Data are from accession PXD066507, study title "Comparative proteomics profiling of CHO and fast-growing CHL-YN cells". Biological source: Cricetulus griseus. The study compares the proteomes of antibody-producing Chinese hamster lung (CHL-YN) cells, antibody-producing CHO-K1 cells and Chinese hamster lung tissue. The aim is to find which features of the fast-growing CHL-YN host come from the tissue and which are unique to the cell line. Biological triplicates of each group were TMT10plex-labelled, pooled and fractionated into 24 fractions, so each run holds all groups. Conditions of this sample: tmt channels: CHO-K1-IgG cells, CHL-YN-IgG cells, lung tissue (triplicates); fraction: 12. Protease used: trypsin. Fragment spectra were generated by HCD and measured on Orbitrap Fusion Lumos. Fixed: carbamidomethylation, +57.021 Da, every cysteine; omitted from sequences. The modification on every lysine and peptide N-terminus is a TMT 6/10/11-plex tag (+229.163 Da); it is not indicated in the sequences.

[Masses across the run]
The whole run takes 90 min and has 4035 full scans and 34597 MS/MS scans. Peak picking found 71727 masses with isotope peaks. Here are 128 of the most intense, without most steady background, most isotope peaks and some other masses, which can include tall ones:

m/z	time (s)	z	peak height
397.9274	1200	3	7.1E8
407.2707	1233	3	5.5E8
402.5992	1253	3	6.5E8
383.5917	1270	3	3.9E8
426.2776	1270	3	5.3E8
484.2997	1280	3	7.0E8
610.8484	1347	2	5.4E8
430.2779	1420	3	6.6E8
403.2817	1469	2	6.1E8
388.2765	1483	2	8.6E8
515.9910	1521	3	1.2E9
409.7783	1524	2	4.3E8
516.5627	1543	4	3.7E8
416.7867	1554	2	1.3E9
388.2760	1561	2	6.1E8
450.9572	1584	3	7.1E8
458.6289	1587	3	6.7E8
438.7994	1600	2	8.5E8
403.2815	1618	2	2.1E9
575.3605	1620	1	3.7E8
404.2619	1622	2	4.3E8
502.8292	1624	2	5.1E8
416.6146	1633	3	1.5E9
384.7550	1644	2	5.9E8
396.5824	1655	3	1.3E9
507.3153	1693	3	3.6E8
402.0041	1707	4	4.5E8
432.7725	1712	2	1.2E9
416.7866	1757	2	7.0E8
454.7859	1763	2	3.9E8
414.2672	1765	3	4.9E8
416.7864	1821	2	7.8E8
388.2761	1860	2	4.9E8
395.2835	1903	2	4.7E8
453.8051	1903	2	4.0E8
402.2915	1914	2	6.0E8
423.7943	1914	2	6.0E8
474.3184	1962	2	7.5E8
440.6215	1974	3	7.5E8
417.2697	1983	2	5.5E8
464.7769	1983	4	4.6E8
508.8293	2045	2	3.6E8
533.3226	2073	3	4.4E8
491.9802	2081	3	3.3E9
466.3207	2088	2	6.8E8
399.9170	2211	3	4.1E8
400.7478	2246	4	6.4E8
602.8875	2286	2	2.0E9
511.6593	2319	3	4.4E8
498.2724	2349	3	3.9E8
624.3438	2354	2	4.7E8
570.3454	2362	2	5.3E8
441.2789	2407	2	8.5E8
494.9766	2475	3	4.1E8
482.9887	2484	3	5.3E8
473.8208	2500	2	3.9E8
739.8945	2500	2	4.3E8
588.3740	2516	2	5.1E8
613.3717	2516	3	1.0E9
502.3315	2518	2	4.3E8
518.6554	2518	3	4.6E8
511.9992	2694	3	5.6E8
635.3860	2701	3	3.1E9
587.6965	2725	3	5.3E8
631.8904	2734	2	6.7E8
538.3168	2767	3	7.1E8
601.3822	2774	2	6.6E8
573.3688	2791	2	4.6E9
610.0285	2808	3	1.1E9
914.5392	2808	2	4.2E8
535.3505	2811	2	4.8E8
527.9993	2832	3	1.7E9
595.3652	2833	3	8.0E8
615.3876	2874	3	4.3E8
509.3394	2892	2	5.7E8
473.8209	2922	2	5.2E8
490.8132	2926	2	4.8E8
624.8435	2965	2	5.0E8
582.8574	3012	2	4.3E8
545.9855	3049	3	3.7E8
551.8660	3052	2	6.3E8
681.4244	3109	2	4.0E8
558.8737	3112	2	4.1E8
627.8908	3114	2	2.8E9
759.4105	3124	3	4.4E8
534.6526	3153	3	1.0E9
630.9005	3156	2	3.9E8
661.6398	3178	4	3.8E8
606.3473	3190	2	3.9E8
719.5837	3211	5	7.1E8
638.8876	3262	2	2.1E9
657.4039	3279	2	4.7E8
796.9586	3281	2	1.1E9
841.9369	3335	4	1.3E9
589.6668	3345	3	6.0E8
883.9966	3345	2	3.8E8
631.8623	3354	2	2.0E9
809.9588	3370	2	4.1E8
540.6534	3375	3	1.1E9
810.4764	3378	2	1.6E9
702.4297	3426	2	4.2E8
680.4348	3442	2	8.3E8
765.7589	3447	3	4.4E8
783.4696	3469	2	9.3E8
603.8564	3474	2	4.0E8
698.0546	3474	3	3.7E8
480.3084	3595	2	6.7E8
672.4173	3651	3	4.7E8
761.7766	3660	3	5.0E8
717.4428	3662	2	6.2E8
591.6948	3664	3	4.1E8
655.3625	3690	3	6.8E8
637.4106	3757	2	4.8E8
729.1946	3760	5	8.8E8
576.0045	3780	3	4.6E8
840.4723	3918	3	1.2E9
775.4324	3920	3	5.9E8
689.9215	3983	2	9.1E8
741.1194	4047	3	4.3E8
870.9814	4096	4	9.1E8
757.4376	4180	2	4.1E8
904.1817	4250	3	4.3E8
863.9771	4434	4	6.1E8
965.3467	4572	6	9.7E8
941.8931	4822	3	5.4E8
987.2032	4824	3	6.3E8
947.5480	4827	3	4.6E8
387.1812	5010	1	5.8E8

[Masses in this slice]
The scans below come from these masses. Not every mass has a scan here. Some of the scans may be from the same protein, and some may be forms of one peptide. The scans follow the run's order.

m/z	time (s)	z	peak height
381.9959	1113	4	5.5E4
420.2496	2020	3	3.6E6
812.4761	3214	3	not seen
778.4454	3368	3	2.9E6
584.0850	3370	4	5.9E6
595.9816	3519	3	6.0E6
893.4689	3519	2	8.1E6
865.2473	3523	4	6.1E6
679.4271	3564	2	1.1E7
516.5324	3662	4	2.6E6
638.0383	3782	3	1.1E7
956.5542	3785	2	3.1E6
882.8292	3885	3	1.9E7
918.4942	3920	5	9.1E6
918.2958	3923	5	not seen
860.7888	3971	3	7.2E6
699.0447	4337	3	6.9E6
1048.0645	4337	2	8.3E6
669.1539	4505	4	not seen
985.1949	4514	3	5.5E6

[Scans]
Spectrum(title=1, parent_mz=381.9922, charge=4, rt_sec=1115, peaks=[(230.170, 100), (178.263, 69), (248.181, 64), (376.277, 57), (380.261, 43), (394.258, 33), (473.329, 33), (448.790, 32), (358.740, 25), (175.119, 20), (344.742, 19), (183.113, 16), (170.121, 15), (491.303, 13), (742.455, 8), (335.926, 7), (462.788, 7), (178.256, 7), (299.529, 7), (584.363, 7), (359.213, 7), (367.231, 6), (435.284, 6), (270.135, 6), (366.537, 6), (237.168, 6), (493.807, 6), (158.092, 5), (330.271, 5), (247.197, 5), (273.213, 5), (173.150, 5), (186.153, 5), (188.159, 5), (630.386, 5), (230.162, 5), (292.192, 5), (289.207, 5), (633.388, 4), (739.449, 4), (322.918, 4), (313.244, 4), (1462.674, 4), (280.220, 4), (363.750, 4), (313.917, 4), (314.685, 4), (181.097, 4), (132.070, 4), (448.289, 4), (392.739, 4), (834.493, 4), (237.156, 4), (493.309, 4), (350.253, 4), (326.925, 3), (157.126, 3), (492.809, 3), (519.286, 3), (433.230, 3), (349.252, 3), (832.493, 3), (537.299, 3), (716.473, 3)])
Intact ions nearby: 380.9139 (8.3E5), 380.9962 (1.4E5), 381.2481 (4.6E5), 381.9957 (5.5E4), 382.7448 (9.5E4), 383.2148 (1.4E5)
Interpreted peaks:
230.170	whole tag
376.277	y1
394.258	b3^2+
473.329	y2
358.740	b2^2+
462.788	b4^2+
584.363	y3-NH3
359.213	b1
237.168	y2^2+
716.473	b2
Candidates, best first:
#1 EKAHQPK	almost certain, 99%

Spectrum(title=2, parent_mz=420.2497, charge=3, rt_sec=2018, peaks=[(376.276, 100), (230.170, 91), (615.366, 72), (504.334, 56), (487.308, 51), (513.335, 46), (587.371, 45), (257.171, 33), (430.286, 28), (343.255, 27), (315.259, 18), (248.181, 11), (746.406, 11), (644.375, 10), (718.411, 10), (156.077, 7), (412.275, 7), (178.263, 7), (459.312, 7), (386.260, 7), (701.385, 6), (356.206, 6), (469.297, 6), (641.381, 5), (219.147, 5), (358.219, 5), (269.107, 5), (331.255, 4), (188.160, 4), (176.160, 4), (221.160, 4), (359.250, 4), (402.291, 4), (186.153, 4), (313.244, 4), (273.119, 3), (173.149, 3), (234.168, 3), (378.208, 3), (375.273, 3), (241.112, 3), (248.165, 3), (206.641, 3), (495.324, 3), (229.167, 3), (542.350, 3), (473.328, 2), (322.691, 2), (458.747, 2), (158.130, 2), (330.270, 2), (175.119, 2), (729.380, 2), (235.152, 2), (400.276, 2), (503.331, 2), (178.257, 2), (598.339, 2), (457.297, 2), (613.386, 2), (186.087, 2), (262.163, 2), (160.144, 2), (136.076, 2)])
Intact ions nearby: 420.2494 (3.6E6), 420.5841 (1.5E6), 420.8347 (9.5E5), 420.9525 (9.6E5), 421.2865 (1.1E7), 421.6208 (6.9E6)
Interpreted peaks:
376.276	y1
230.170	whole tag
615.366	b4
487.308	b3
513.335	y2
587.371	a4
257.171	y2^2+
430.286	b2
343.255	b1
315.259	a1
746.406	b5
644.375	y3
718.411	a5
412.275	b2-H2O
459.312	a3
469.297	b3-H2O
269.107	MH internal
359.250	y1-NH3
402.291	a2
273.119	SGQ internal
378.208	y4-NH3^2+
241.112	MH-CO internal
495.324	y2-H2O
322.691	y3^2+
458.747	y6^2+
729.380	b5-NH3
598.339	b4-NH3
186.087	GQ internal
Candidates, best first:
#1 ISGQMHK	almost certain, 99%

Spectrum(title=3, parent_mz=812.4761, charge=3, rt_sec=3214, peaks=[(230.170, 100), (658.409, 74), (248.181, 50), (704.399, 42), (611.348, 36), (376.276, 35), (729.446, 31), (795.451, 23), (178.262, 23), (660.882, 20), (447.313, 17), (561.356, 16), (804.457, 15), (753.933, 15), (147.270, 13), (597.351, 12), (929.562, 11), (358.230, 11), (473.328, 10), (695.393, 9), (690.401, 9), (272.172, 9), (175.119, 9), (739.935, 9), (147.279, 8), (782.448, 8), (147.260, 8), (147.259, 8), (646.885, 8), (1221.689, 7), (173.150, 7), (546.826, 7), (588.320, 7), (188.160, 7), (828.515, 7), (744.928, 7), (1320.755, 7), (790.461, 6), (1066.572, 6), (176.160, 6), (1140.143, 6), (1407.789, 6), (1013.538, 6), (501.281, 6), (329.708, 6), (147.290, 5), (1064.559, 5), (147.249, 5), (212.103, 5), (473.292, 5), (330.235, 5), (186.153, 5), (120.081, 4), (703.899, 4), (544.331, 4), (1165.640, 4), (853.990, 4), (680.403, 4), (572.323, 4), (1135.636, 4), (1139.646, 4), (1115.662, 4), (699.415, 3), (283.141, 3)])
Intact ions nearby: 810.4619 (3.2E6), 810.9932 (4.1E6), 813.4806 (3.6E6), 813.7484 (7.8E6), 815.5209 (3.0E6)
Interpreted peaks:
230.170	whole tag
658.409	y4
704.399	b8^2+
611.348	b6^2+
376.276	y1
729.446	y5
795.451	b10-H2O^2+
660.882	b7^2+
447.313	y2
561.356	y3
804.457	b10^2+
753.933	b9^2+
929.562	y7
358.230	b1
695.393	b8-H2O^2+
1221.689	b6
546.826	b5^2+
588.320	b3
828.515	y6
744.928	b9-H2O^2+
1320.755	b7
1407.789	b8
329.708	y4^2+
212.103	PN internal
473.292	b4^2+
330.235	a1
120.081	imm. F
544.331	y3-NH3
853.990	b11^2+
1115.662	y9
283.141	APN internal
Candidates, best first:
#1 QTEKFEVSVTVAPNAK	almost certain, 99%

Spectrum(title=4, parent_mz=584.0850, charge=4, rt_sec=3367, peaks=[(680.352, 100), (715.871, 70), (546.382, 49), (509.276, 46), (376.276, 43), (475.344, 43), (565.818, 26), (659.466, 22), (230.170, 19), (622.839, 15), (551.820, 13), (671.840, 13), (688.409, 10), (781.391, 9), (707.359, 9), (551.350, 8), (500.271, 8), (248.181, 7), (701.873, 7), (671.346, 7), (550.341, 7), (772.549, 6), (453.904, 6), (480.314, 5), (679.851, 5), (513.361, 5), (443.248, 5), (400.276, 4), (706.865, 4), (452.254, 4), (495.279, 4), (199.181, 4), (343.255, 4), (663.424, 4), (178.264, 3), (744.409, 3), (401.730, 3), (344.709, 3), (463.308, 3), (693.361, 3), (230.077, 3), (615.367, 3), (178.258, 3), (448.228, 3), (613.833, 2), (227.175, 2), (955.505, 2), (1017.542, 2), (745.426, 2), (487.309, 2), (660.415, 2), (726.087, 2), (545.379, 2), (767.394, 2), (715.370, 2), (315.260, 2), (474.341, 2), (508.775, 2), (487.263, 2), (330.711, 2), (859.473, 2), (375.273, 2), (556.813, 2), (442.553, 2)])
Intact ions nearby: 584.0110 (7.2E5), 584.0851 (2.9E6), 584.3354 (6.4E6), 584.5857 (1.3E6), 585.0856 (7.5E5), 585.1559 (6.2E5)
Interpreted peaks:
680.352	b11^2+
715.871	b12^2+
546.382	y3
509.276	b8^2+
376.276	y1
475.344	y2
565.818	b9^2+
659.466	y4
230.170	whole tag
622.839	b10^2+
671.840	b11-NH3^2+
688.409	b4
781.391	b13^2+
707.359	b12-NH3^2+
551.350	b3
500.271	b8-H2O^2+
671.346	b11-H2O^2+
772.549	y5
453.904	b11^3+
480.314	b2
443.248	b7-H2O^2+
706.865	b12-H2O^2+
452.254	b7^2+
199.181	LL-CO internal
343.255	b1
401.730	b6^2+
344.709	b4^2+
230.077	ND internal
613.833	b10-H2O^2+
227.175	LL internal
1017.542	b8
745.426	b5
660.415	a4
315.260	a1
556.813	b9-H2O^2+
Candidates, best first:
#1 IHAHGGTNINDAMLLAVK	almost certain, 99%

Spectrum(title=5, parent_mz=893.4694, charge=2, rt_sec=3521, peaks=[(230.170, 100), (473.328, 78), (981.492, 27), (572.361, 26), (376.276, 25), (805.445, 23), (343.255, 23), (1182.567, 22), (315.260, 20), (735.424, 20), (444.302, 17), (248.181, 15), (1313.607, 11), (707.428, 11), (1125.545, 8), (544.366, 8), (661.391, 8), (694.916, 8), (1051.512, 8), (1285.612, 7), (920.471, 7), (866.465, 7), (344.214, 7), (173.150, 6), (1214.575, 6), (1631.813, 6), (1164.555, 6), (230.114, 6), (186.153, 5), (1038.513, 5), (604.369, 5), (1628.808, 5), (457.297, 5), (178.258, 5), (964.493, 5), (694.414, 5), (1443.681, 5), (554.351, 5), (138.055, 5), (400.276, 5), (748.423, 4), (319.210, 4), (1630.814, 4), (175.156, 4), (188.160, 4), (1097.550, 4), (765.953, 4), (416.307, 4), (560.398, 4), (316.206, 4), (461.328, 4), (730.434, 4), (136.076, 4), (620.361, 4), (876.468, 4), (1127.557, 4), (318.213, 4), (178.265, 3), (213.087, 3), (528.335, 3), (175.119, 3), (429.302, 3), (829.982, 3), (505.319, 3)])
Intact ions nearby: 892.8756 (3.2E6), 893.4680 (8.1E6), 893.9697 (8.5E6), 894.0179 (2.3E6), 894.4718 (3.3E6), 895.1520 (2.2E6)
Interpreted peaks:
230.170	whole tag
473.328	y2
981.492	b6
572.361	b3
376.276	y1
805.445	y6
343.255	b1
1182.567	b9
315.260	a1
735.424	b4
444.302	b2
1313.607	b10
707.428	a4
1125.545	b8
544.366	a3
661.391	y4
1051.512	y8
1285.612	a10
920.471	y7
866.465	b5
1214.575	y9
1164.555	b9-H2O
230.114	TQ internal
1038.513	b7
604.369	y3
1443.681	y11
554.351	b3-H2O
748.423	y5
1097.550	a8
416.307	a2
136.076	imm. Y
Candidates, best first:
#1 LTQYMDGSGMPK	almost certain, 99%

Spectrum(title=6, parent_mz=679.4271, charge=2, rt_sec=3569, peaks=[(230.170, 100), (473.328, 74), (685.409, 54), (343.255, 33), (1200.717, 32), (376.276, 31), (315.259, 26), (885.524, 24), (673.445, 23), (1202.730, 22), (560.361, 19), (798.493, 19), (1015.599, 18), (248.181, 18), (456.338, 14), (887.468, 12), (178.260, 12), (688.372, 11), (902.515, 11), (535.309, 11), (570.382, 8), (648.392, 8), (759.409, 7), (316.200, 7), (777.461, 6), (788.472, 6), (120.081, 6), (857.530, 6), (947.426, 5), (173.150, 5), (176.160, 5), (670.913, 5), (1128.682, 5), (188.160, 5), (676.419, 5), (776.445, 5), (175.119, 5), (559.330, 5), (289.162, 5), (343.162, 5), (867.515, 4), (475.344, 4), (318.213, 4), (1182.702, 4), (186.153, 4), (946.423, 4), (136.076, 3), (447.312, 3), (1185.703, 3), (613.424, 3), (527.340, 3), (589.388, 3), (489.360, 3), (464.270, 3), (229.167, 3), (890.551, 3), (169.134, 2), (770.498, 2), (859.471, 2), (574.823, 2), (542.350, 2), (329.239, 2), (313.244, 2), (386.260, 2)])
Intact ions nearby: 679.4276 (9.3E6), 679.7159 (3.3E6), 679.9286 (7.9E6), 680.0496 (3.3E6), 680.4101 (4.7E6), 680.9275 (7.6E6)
Interpreted peaks:
230.170	whole tag
473.328	y2
685.409	b4
343.255	b1
376.276	y1
315.259	a1
885.524	b6
673.445	y4
560.361	y3
798.493	b5
1015.599	y7
456.338	b2
902.515	y6
570.382	b3
788.472	y5
857.530	a6
670.913	p-NH3^2+
343.162	LND internal
867.515	b6-H2O
770.498	a5
542.350	y3-H2O
Candidates, best first:
#1 ILNDLSPK	almost certain, 99%

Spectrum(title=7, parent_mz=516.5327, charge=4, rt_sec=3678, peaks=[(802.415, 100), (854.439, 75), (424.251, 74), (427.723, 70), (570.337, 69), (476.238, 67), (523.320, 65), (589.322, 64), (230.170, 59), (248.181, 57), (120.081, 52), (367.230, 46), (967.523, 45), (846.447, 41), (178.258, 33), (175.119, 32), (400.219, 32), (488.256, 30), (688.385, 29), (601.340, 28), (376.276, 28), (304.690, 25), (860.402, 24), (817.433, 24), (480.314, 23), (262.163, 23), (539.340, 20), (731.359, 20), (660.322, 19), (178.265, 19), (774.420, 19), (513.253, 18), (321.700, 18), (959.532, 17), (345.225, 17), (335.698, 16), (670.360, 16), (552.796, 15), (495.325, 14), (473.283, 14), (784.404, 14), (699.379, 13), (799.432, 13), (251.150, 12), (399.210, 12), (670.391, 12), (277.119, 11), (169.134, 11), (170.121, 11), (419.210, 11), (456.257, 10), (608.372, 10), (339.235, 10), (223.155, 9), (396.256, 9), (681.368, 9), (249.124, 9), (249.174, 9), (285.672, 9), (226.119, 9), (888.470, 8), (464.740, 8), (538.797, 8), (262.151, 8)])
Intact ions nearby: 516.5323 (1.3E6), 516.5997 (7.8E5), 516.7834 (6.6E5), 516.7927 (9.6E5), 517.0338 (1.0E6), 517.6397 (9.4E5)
Interpreted peaks:
854.439	b5
427.723	b5^2+
570.337	y5
230.170	whole tag
120.081	imm. F
367.230	b1
967.523	b6
846.447	y7
175.119	y1
304.690	b3^2+
480.314	b2
959.532	y8
345.225	y3
552.796	b7^2+
473.283	y4
699.379	y6
419.210	b5-NH3^2+
456.257	y4-NH3
608.372	b3
339.235	a1
681.368	y6-H2O
285.672	y5^2+
Candidates, best first:
#1 HLQMDIHIFEPQGIR	almost certain, 99%

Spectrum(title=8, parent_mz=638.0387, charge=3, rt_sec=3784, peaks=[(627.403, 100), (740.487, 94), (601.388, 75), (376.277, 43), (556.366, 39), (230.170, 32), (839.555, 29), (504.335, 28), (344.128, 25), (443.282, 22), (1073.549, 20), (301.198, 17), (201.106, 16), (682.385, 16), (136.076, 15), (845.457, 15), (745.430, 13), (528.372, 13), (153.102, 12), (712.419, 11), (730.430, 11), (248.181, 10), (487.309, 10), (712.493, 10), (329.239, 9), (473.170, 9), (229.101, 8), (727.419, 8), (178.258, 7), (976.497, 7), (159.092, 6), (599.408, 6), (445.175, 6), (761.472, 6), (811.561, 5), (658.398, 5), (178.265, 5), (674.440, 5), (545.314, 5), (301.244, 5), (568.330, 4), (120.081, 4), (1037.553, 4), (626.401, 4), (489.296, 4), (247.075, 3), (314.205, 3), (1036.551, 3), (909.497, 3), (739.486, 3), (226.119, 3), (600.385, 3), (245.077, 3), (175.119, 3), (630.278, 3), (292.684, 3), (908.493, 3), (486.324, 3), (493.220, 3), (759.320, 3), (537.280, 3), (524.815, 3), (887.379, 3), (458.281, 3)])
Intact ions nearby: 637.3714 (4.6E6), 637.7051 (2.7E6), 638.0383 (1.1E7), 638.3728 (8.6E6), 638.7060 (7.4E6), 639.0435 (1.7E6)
Interpreted peaks:
627.403	b4
740.487	b5
601.388	y3
376.277	y1
556.366	b3
230.170	whole tag
839.555	b6
504.335	y2
344.128	PMD internal
443.282	b2
1073.549	y7
301.198	y3^2+
201.106	PM-CO internal
845.457	y5
528.372	a3
712.419	y4-H2O
730.430	y4
487.309	y2-NH3
712.493	a5
329.239	b1
473.170	PMDE internal
229.101	PM internal
976.497	y6
599.408	a4
811.561	a6
301.244	a1
247.075	MD internal
226.119	PQ internal
245.077	DE internal
292.684	y3-NH3^2+
486.324	y2-H2O
537.280	y7^2+
Candidates, best first:
#1 VNIALVPMDEPQK	almost certain, 99%

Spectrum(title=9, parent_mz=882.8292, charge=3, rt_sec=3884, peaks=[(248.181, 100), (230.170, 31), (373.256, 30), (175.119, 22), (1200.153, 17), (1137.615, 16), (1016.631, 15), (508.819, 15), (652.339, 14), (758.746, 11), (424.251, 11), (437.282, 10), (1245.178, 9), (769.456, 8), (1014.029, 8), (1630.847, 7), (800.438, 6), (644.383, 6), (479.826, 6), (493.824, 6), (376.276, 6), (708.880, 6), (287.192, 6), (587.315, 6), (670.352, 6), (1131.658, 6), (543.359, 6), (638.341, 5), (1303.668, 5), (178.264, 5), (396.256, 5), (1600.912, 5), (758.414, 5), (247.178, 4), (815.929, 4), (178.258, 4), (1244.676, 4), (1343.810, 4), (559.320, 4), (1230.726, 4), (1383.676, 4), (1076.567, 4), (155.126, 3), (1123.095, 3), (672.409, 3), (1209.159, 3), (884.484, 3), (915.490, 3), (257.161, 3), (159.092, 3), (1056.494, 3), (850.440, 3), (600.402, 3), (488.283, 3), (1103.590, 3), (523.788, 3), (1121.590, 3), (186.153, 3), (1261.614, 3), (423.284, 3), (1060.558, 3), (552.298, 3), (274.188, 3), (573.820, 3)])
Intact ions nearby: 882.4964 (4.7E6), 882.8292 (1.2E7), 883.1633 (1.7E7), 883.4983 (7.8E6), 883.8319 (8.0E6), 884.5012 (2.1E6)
Interpreted peaks:
230.170	whole tag
373.256	b3^2+
175.119	y1
437.282	b4^2+
493.824	b5^2+
543.359	b6^2+
915.490	y7
159.092	imm. W
Candidates, best first:
#1 KGTQIVLWTEDQELELQR at M+2	about even, 60%

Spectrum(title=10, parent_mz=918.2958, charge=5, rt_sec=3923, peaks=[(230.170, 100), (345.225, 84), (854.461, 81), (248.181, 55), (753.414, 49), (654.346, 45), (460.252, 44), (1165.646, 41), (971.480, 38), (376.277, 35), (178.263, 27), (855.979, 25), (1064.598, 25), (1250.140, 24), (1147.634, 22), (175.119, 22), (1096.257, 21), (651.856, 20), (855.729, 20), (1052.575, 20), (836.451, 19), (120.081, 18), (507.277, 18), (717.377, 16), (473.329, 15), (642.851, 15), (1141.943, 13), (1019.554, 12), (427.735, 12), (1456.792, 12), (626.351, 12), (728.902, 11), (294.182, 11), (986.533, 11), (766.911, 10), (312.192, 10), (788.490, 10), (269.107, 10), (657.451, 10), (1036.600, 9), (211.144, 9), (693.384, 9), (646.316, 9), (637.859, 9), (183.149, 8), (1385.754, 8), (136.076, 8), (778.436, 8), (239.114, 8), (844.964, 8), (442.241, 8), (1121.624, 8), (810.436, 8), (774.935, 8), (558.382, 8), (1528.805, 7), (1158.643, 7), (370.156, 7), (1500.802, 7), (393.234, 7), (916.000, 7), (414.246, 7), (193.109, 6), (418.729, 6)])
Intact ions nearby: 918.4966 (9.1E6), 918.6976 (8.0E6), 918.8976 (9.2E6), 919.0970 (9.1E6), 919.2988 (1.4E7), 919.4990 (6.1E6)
Interpreted peaks:
230.170	whole tag
345.225	y3
854.461	b5
753.414	b4
654.346	b3
1165.646	b8
1064.598	b7
1147.634	b8-H2O
175.119	y1
651.856	b9^2+
836.451	b5-H2O
120.081	imm. F
507.277	b2
717.377	b10^2+
642.851	b9-H2O^2+
626.351	a3
294.182	TPL-H2O internal
766.911	b11^2+
312.192	TPL internal
269.107	HM internal
657.451	VVTK internal
1036.600	b14-H2O^2+
211.144	PL internal
183.149	PL-CO internal
136.076	imm. Y
239.114	TH internal
442.241	y4-NH3
558.382	VTK internal
1158.643	b16^2+
370.156	THM internal
393.234	b1
Candidates, best first:
#1 YNFVTPLTHMVVTKPEGQEQFQVAGKPVEADNGLR	highly likely, 90%

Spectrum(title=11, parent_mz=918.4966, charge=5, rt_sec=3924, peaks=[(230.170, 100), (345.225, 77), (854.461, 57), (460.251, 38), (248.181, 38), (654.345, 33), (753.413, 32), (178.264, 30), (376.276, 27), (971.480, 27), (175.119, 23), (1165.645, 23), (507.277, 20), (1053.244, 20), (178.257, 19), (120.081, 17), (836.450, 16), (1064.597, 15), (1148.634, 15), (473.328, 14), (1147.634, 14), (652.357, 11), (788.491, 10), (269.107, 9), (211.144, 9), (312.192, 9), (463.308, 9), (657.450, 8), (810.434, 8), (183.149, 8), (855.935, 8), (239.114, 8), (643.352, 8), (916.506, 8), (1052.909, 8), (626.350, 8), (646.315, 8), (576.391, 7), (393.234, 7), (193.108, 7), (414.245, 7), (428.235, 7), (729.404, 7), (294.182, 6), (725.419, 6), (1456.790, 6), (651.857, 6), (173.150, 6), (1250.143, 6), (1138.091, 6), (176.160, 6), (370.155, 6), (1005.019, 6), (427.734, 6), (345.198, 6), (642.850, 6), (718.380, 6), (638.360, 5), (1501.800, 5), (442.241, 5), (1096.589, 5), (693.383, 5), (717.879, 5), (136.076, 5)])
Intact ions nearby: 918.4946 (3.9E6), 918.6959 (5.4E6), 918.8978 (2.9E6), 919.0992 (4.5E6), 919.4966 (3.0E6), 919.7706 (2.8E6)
Against scan 10, the neutral mass is about 1.00 Da heavier. Recurring here: that scan's b3, b4, b5, b7, b8, b9^2+, y1 and y3.
Interpreted peaks:
230.170	whole tag
345.225	y3
854.461	b5
460.251	y4
654.345	b3
753.413	b4
971.480	y9
175.119	y1
1165.645	b8
507.277	b2
120.081	imm. F
836.450	b5-H2O
1064.597	b7
1148.634	b8-H2O iso1
1147.634	b8-H2O
269.107	HM internal
211.144	PL internal
312.192	TPL internal
657.450	VVTK internal
183.149	PL-CO internal
239.114	TH internal
643.352	b9-H2O^2+ iso1
626.350	a3
646.315	y6
393.234	b1
294.182	TPL-H2O internal
725.419	a4
1456.790	y12
651.857	b9^2+
1250.143	y21^2+
370.155	THM internal
642.850	b9-H2O^2+
442.241	y4-H2O
693.383	y11^2+
136.076	imm. Y
Candidates, best first:
#1 YNFVTPLTHMVVTKPEGQEQFQVAGKPVEADN(deam)GLR	highly likely, 90%

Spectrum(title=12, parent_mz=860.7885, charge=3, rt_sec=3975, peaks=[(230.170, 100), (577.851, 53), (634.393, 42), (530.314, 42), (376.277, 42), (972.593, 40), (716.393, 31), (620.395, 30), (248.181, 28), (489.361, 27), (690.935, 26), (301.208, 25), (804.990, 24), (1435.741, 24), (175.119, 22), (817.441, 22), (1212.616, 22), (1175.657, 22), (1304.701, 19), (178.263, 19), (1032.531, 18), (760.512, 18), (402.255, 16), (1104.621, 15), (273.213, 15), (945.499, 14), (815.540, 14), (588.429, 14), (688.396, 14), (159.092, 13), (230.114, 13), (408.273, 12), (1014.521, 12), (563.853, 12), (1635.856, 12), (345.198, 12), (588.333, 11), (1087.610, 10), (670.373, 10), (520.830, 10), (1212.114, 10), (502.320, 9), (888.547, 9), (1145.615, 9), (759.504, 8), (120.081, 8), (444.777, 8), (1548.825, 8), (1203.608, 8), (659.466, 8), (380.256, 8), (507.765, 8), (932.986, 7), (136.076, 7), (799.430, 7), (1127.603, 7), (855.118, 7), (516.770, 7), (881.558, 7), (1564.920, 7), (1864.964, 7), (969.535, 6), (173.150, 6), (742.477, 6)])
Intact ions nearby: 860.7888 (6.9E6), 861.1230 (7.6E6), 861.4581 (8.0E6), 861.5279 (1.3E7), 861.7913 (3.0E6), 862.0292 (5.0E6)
Interpreted peaks:
230.170	whole tag
530.314	b3
716.393	b4
301.208	b1
1435.741	y10
175.119	y1
817.441	b5
1175.657	y8
1304.701	y9
1032.531	b7
402.255	b2
1104.621	y7
273.213	a1
945.499	b6
688.396	a4
159.092	imm. W
230.114	TQ internal
1014.521	b7-H2O
1635.856	y12
588.333	y8^2+
502.320	a3
888.547	y5
1145.615	b8
759.504	y4
444.777	y5^2+
1548.825	y11
380.256	y4^2+
932.986	y14^2+
799.430	b5-H2O
1127.603	b8-H2O
855.118	p-NH3^3+
1864.964	y14
742.477	y4-NH3
Candidates, best first:
#1 ATQWTQSLMEASEENLKR	almost certain, 99%

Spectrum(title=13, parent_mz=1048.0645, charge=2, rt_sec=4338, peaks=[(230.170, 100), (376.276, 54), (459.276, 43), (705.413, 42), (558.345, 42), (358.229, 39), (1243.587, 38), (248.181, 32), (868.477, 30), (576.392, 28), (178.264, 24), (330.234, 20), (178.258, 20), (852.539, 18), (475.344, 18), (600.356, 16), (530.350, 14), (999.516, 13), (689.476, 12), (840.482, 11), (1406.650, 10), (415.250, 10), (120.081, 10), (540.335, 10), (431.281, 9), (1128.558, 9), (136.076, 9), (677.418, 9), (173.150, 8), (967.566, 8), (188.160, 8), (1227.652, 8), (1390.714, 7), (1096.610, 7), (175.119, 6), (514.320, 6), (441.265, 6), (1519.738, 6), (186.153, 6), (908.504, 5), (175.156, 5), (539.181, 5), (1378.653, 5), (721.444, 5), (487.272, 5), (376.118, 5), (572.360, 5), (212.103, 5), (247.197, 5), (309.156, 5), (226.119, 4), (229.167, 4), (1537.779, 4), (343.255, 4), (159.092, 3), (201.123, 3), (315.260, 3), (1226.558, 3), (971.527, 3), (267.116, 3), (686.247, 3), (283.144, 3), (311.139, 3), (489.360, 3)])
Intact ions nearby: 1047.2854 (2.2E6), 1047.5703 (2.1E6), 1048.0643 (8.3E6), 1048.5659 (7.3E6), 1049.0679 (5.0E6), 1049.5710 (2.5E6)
Interpreted peaks:
230.170	whole tag
376.276	y1
459.276	b2
705.413	b4
558.345	b3
358.229	b1
1243.587	b8
868.477	b5
576.392	y3
330.234	a1
852.539	y5
475.344	y2
530.350	a3
999.516	b6
689.476	y4
840.482	a5
1406.650	b9
120.081	imm. F
540.335	b3-H2O
431.281	a2
1128.558	b7
136.076	imm. Y
677.418	a4
967.566	y6
1227.652	y8
1390.714	y9
1096.610	y7
441.265	b2-H2O
1519.738	b10
539.181	YMED internal
1378.653	a9
376.118	MED internal
1537.779	y10
201.123	TV internal
1226.558	b8-NH3
971.527	a6
283.144	FY-CO internal
311.139	FY internal
Candidates, best first:
#1 QTVFYMEDYLTVK	almost certain, 99%

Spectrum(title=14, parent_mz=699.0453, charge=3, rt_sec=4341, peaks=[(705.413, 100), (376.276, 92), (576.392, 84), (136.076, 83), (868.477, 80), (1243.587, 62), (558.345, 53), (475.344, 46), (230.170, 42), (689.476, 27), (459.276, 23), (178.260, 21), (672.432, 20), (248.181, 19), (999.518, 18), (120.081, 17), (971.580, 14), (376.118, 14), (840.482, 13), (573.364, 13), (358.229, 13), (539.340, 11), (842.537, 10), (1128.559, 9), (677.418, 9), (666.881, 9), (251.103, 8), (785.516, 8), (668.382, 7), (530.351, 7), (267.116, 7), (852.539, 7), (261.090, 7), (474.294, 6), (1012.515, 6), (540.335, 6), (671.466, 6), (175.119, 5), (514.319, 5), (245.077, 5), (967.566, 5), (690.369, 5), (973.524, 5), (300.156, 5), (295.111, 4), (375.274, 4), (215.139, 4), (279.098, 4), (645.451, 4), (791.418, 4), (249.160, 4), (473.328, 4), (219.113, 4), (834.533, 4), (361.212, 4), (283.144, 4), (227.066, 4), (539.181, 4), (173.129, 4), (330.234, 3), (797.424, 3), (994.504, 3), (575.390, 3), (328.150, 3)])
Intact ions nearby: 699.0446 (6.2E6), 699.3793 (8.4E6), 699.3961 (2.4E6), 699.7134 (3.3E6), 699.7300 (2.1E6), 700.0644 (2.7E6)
The same neutral mass as scan 13, in a different charge state and at about the same time. Recurring here: that scan's b7, b8, y1, y2, y3, y4, y5 and y6.
Interpreted peaks:
705.413	b4
376.276	y1
576.392	y3
136.076	imm. Y
868.477	b5
1243.587	b8
558.345	b3
475.344	y2
230.170	whole tag
689.476	y4
459.276	b2
999.518	b6
120.081	imm. F
376.118	MED internal
840.482	a5
358.229	b1
1128.559	b7
677.418	a4
251.103	DY-CO internal
530.351	a3
267.116	YM-CO internal
852.539	y5
261.090	ME internal
540.335	b3-H2O
671.466	y4-H2O
245.077	ED internal
967.566	y6
295.111	YM internal
215.139	LT internal
279.098	DY internal
834.533	y5-H2O
227.066	ED-H2O internal
539.181	YMED internal
330.234	a1
Candidates, best first:
#1 QTVFYMEDYLTVK	almost certain, 99%
Likely also present: MIVVLGEIGGTEEYK/3 at m/z 699.40, with b2 474.294, y2 539.340, b3 573.364, y3 668.382, b4 672.432, b5 785.516, y4 797.424, b6 842.537, b7 971.580, y7 1012.515

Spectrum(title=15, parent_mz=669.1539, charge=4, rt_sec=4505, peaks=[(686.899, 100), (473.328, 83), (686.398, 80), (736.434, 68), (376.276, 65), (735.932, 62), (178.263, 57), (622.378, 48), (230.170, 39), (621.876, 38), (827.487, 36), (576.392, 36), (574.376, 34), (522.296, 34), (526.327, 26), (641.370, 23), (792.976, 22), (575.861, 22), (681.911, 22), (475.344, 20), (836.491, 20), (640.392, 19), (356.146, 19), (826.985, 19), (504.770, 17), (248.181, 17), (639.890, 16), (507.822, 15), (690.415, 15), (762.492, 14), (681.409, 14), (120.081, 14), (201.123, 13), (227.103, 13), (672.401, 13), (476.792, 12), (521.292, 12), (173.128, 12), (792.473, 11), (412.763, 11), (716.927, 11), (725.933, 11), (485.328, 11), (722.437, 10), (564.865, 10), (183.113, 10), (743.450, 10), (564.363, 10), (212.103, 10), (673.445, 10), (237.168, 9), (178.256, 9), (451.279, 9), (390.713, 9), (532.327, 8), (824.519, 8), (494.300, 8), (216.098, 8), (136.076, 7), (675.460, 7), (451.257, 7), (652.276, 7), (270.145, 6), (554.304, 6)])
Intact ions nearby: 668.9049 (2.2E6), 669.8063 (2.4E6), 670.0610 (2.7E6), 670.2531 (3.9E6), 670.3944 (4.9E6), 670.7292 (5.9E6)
Interpreted peaks: -
Candidates, best first: none found

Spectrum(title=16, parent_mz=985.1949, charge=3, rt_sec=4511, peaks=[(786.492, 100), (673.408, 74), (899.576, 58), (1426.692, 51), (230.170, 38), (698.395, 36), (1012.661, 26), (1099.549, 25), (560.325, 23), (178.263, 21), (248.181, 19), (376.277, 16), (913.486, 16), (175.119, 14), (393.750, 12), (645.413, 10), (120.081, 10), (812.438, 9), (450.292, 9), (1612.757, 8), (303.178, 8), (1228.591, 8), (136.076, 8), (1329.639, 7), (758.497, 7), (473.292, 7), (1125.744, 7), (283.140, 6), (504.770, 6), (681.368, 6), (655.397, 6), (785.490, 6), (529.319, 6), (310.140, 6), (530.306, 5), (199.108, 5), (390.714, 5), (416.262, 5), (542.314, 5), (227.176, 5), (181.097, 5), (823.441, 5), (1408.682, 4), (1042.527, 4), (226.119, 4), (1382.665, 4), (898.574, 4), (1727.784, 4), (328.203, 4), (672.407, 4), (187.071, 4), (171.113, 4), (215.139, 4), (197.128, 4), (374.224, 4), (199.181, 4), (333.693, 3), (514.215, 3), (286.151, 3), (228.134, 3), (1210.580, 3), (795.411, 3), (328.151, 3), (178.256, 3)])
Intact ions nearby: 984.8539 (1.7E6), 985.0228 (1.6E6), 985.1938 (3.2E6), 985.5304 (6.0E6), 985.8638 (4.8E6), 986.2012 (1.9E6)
Interpreted peaks:
786.492	b6
673.408	b5
899.576	b7
1426.692	y13
230.170	whole tag
698.395	y6
1012.661	b8
1099.549	y10
560.325	b4
913.486	y8
175.119	y1
645.413	a5
812.438	y7
1612.757	y15
303.178	y2
1228.591	y11
1329.639	y12
758.497	a6
473.292	b3
1125.744	b9
283.140	NPA internal
681.368	y6-NH3
655.397	b5-H2O
310.140	EPT-H2O internal
530.306	y4
199.108	PT internal
416.262	y3
542.314	b4-H2O
227.176	LI internal
181.097	PT-H2O internal
1408.682	y13-H2O
1042.527	y9
1727.784	y16
187.071	GE internal
171.113	PT-CO internal
215.139	LT internal
197.128	LT-H2O internal
374.224	b2
199.181	LI-CO internal
514.215	PTEGE internal
286.151	y2-NH3
228.134	NI internal
1210.580	y11-H2O
795.411	y7-NH3
328.151	EPT internal
Candidates, best first:
#1 GSVSLIILLTDGEPTEGETNPANIQR	almost certain, 99%

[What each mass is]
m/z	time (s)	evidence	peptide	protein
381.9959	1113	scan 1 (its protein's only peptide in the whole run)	EKAHQPK	Zinc transporter ZIP8-like protein (A0A061IL00) (rests on one peptide)
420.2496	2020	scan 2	ISGQMHK	Inter-alpha-trypsin inhibitor heavy chain H4 (G3GSF1)
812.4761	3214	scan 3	QTEKFEVSVTVAPNAK	Inter-alpha-trypsin inhibitor heavy chain H4 (G3GSF1)
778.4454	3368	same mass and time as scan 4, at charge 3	IHAHGGTNINDAMLLAVK	Inter-alpha-trypsin inhibitor heavy chain H4 (G3GSF1)
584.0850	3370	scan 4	IHAHGGTNINDAMLLAVK	Inter-alpha-trypsin inhibitor heavy chain H4 (G3GSF1)
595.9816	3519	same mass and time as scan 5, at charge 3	LTQYMDGSGMPK	calcium/calmodulin-dependent protein kinase (A0A8C2M8T2)
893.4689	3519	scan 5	LTQYMDGSGMPK	calcium/calmodulin-dependent protein kinase (A0A8C2M8T2)
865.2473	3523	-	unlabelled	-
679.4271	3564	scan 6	ILNDLSPK	Inter-alpha-trypsin inhibitor heavy chain H4 (G3GSF1)
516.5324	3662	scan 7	HLQMDIHIFEPQGIR	Inter-alpha-trypsin inhibitor heavy chain H4 (G3GSF1)
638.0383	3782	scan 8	VNIALVPMDEPQK	Inter-alpha-trypsin inhibitor heavy chain H4 (G3GSF1)
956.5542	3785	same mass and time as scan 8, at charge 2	VNIALVPMDEPQK	Inter-alpha-trypsin inhibitor heavy chain H4 (G3GSF1)
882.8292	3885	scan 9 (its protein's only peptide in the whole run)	KGTQIVLWTEDQELELQR at M+2 (uncertain)	Protein timeless-like (G3HRN7), if the peptide is right (rests on one peptide)
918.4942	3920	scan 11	YNFVTPLTHMVVTKPEGQEQFQVAGKPVEADN(deam)GLR	Inter-alpha-trypsin inhibitor heavy chain H4 (G3GSF1)
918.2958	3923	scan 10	YNFVTPLTHMVVTKPEGQEQFQVAGKPVEADNGLR	Inter-alpha-trypsin inhibitor heavy chain H4 (G3GSF1)
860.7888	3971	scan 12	ATQWTQSLMEASEENLKR	Inter-alpha-trypsin inhibitor heavy chain H4 (G3GSF1)
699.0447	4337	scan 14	QTVFYMEDYLTVK	Prmt1
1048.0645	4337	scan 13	QTVFYMEDYLTVK	Prmt1
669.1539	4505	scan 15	unlabelled	-
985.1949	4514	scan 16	GSVSLIILLTDGEPTEGETNPANIQR	Inter-alpha-trypsin inhibitor heavy chain H4 (G3GSF1)

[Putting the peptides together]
- Scans 2, 3, 4, 6, 7, 8, 10, 11, 12 and 16: 9 peptides of Inter-alpha-trypsin inhibitor heavy chain H4 (I79_000475, G3GSF1). These scans cover residues 124-139, 171-185, 300-307, 319-336, 344-361, 375-400, 509-515, 580-614 and 694-706 of its 799 residues.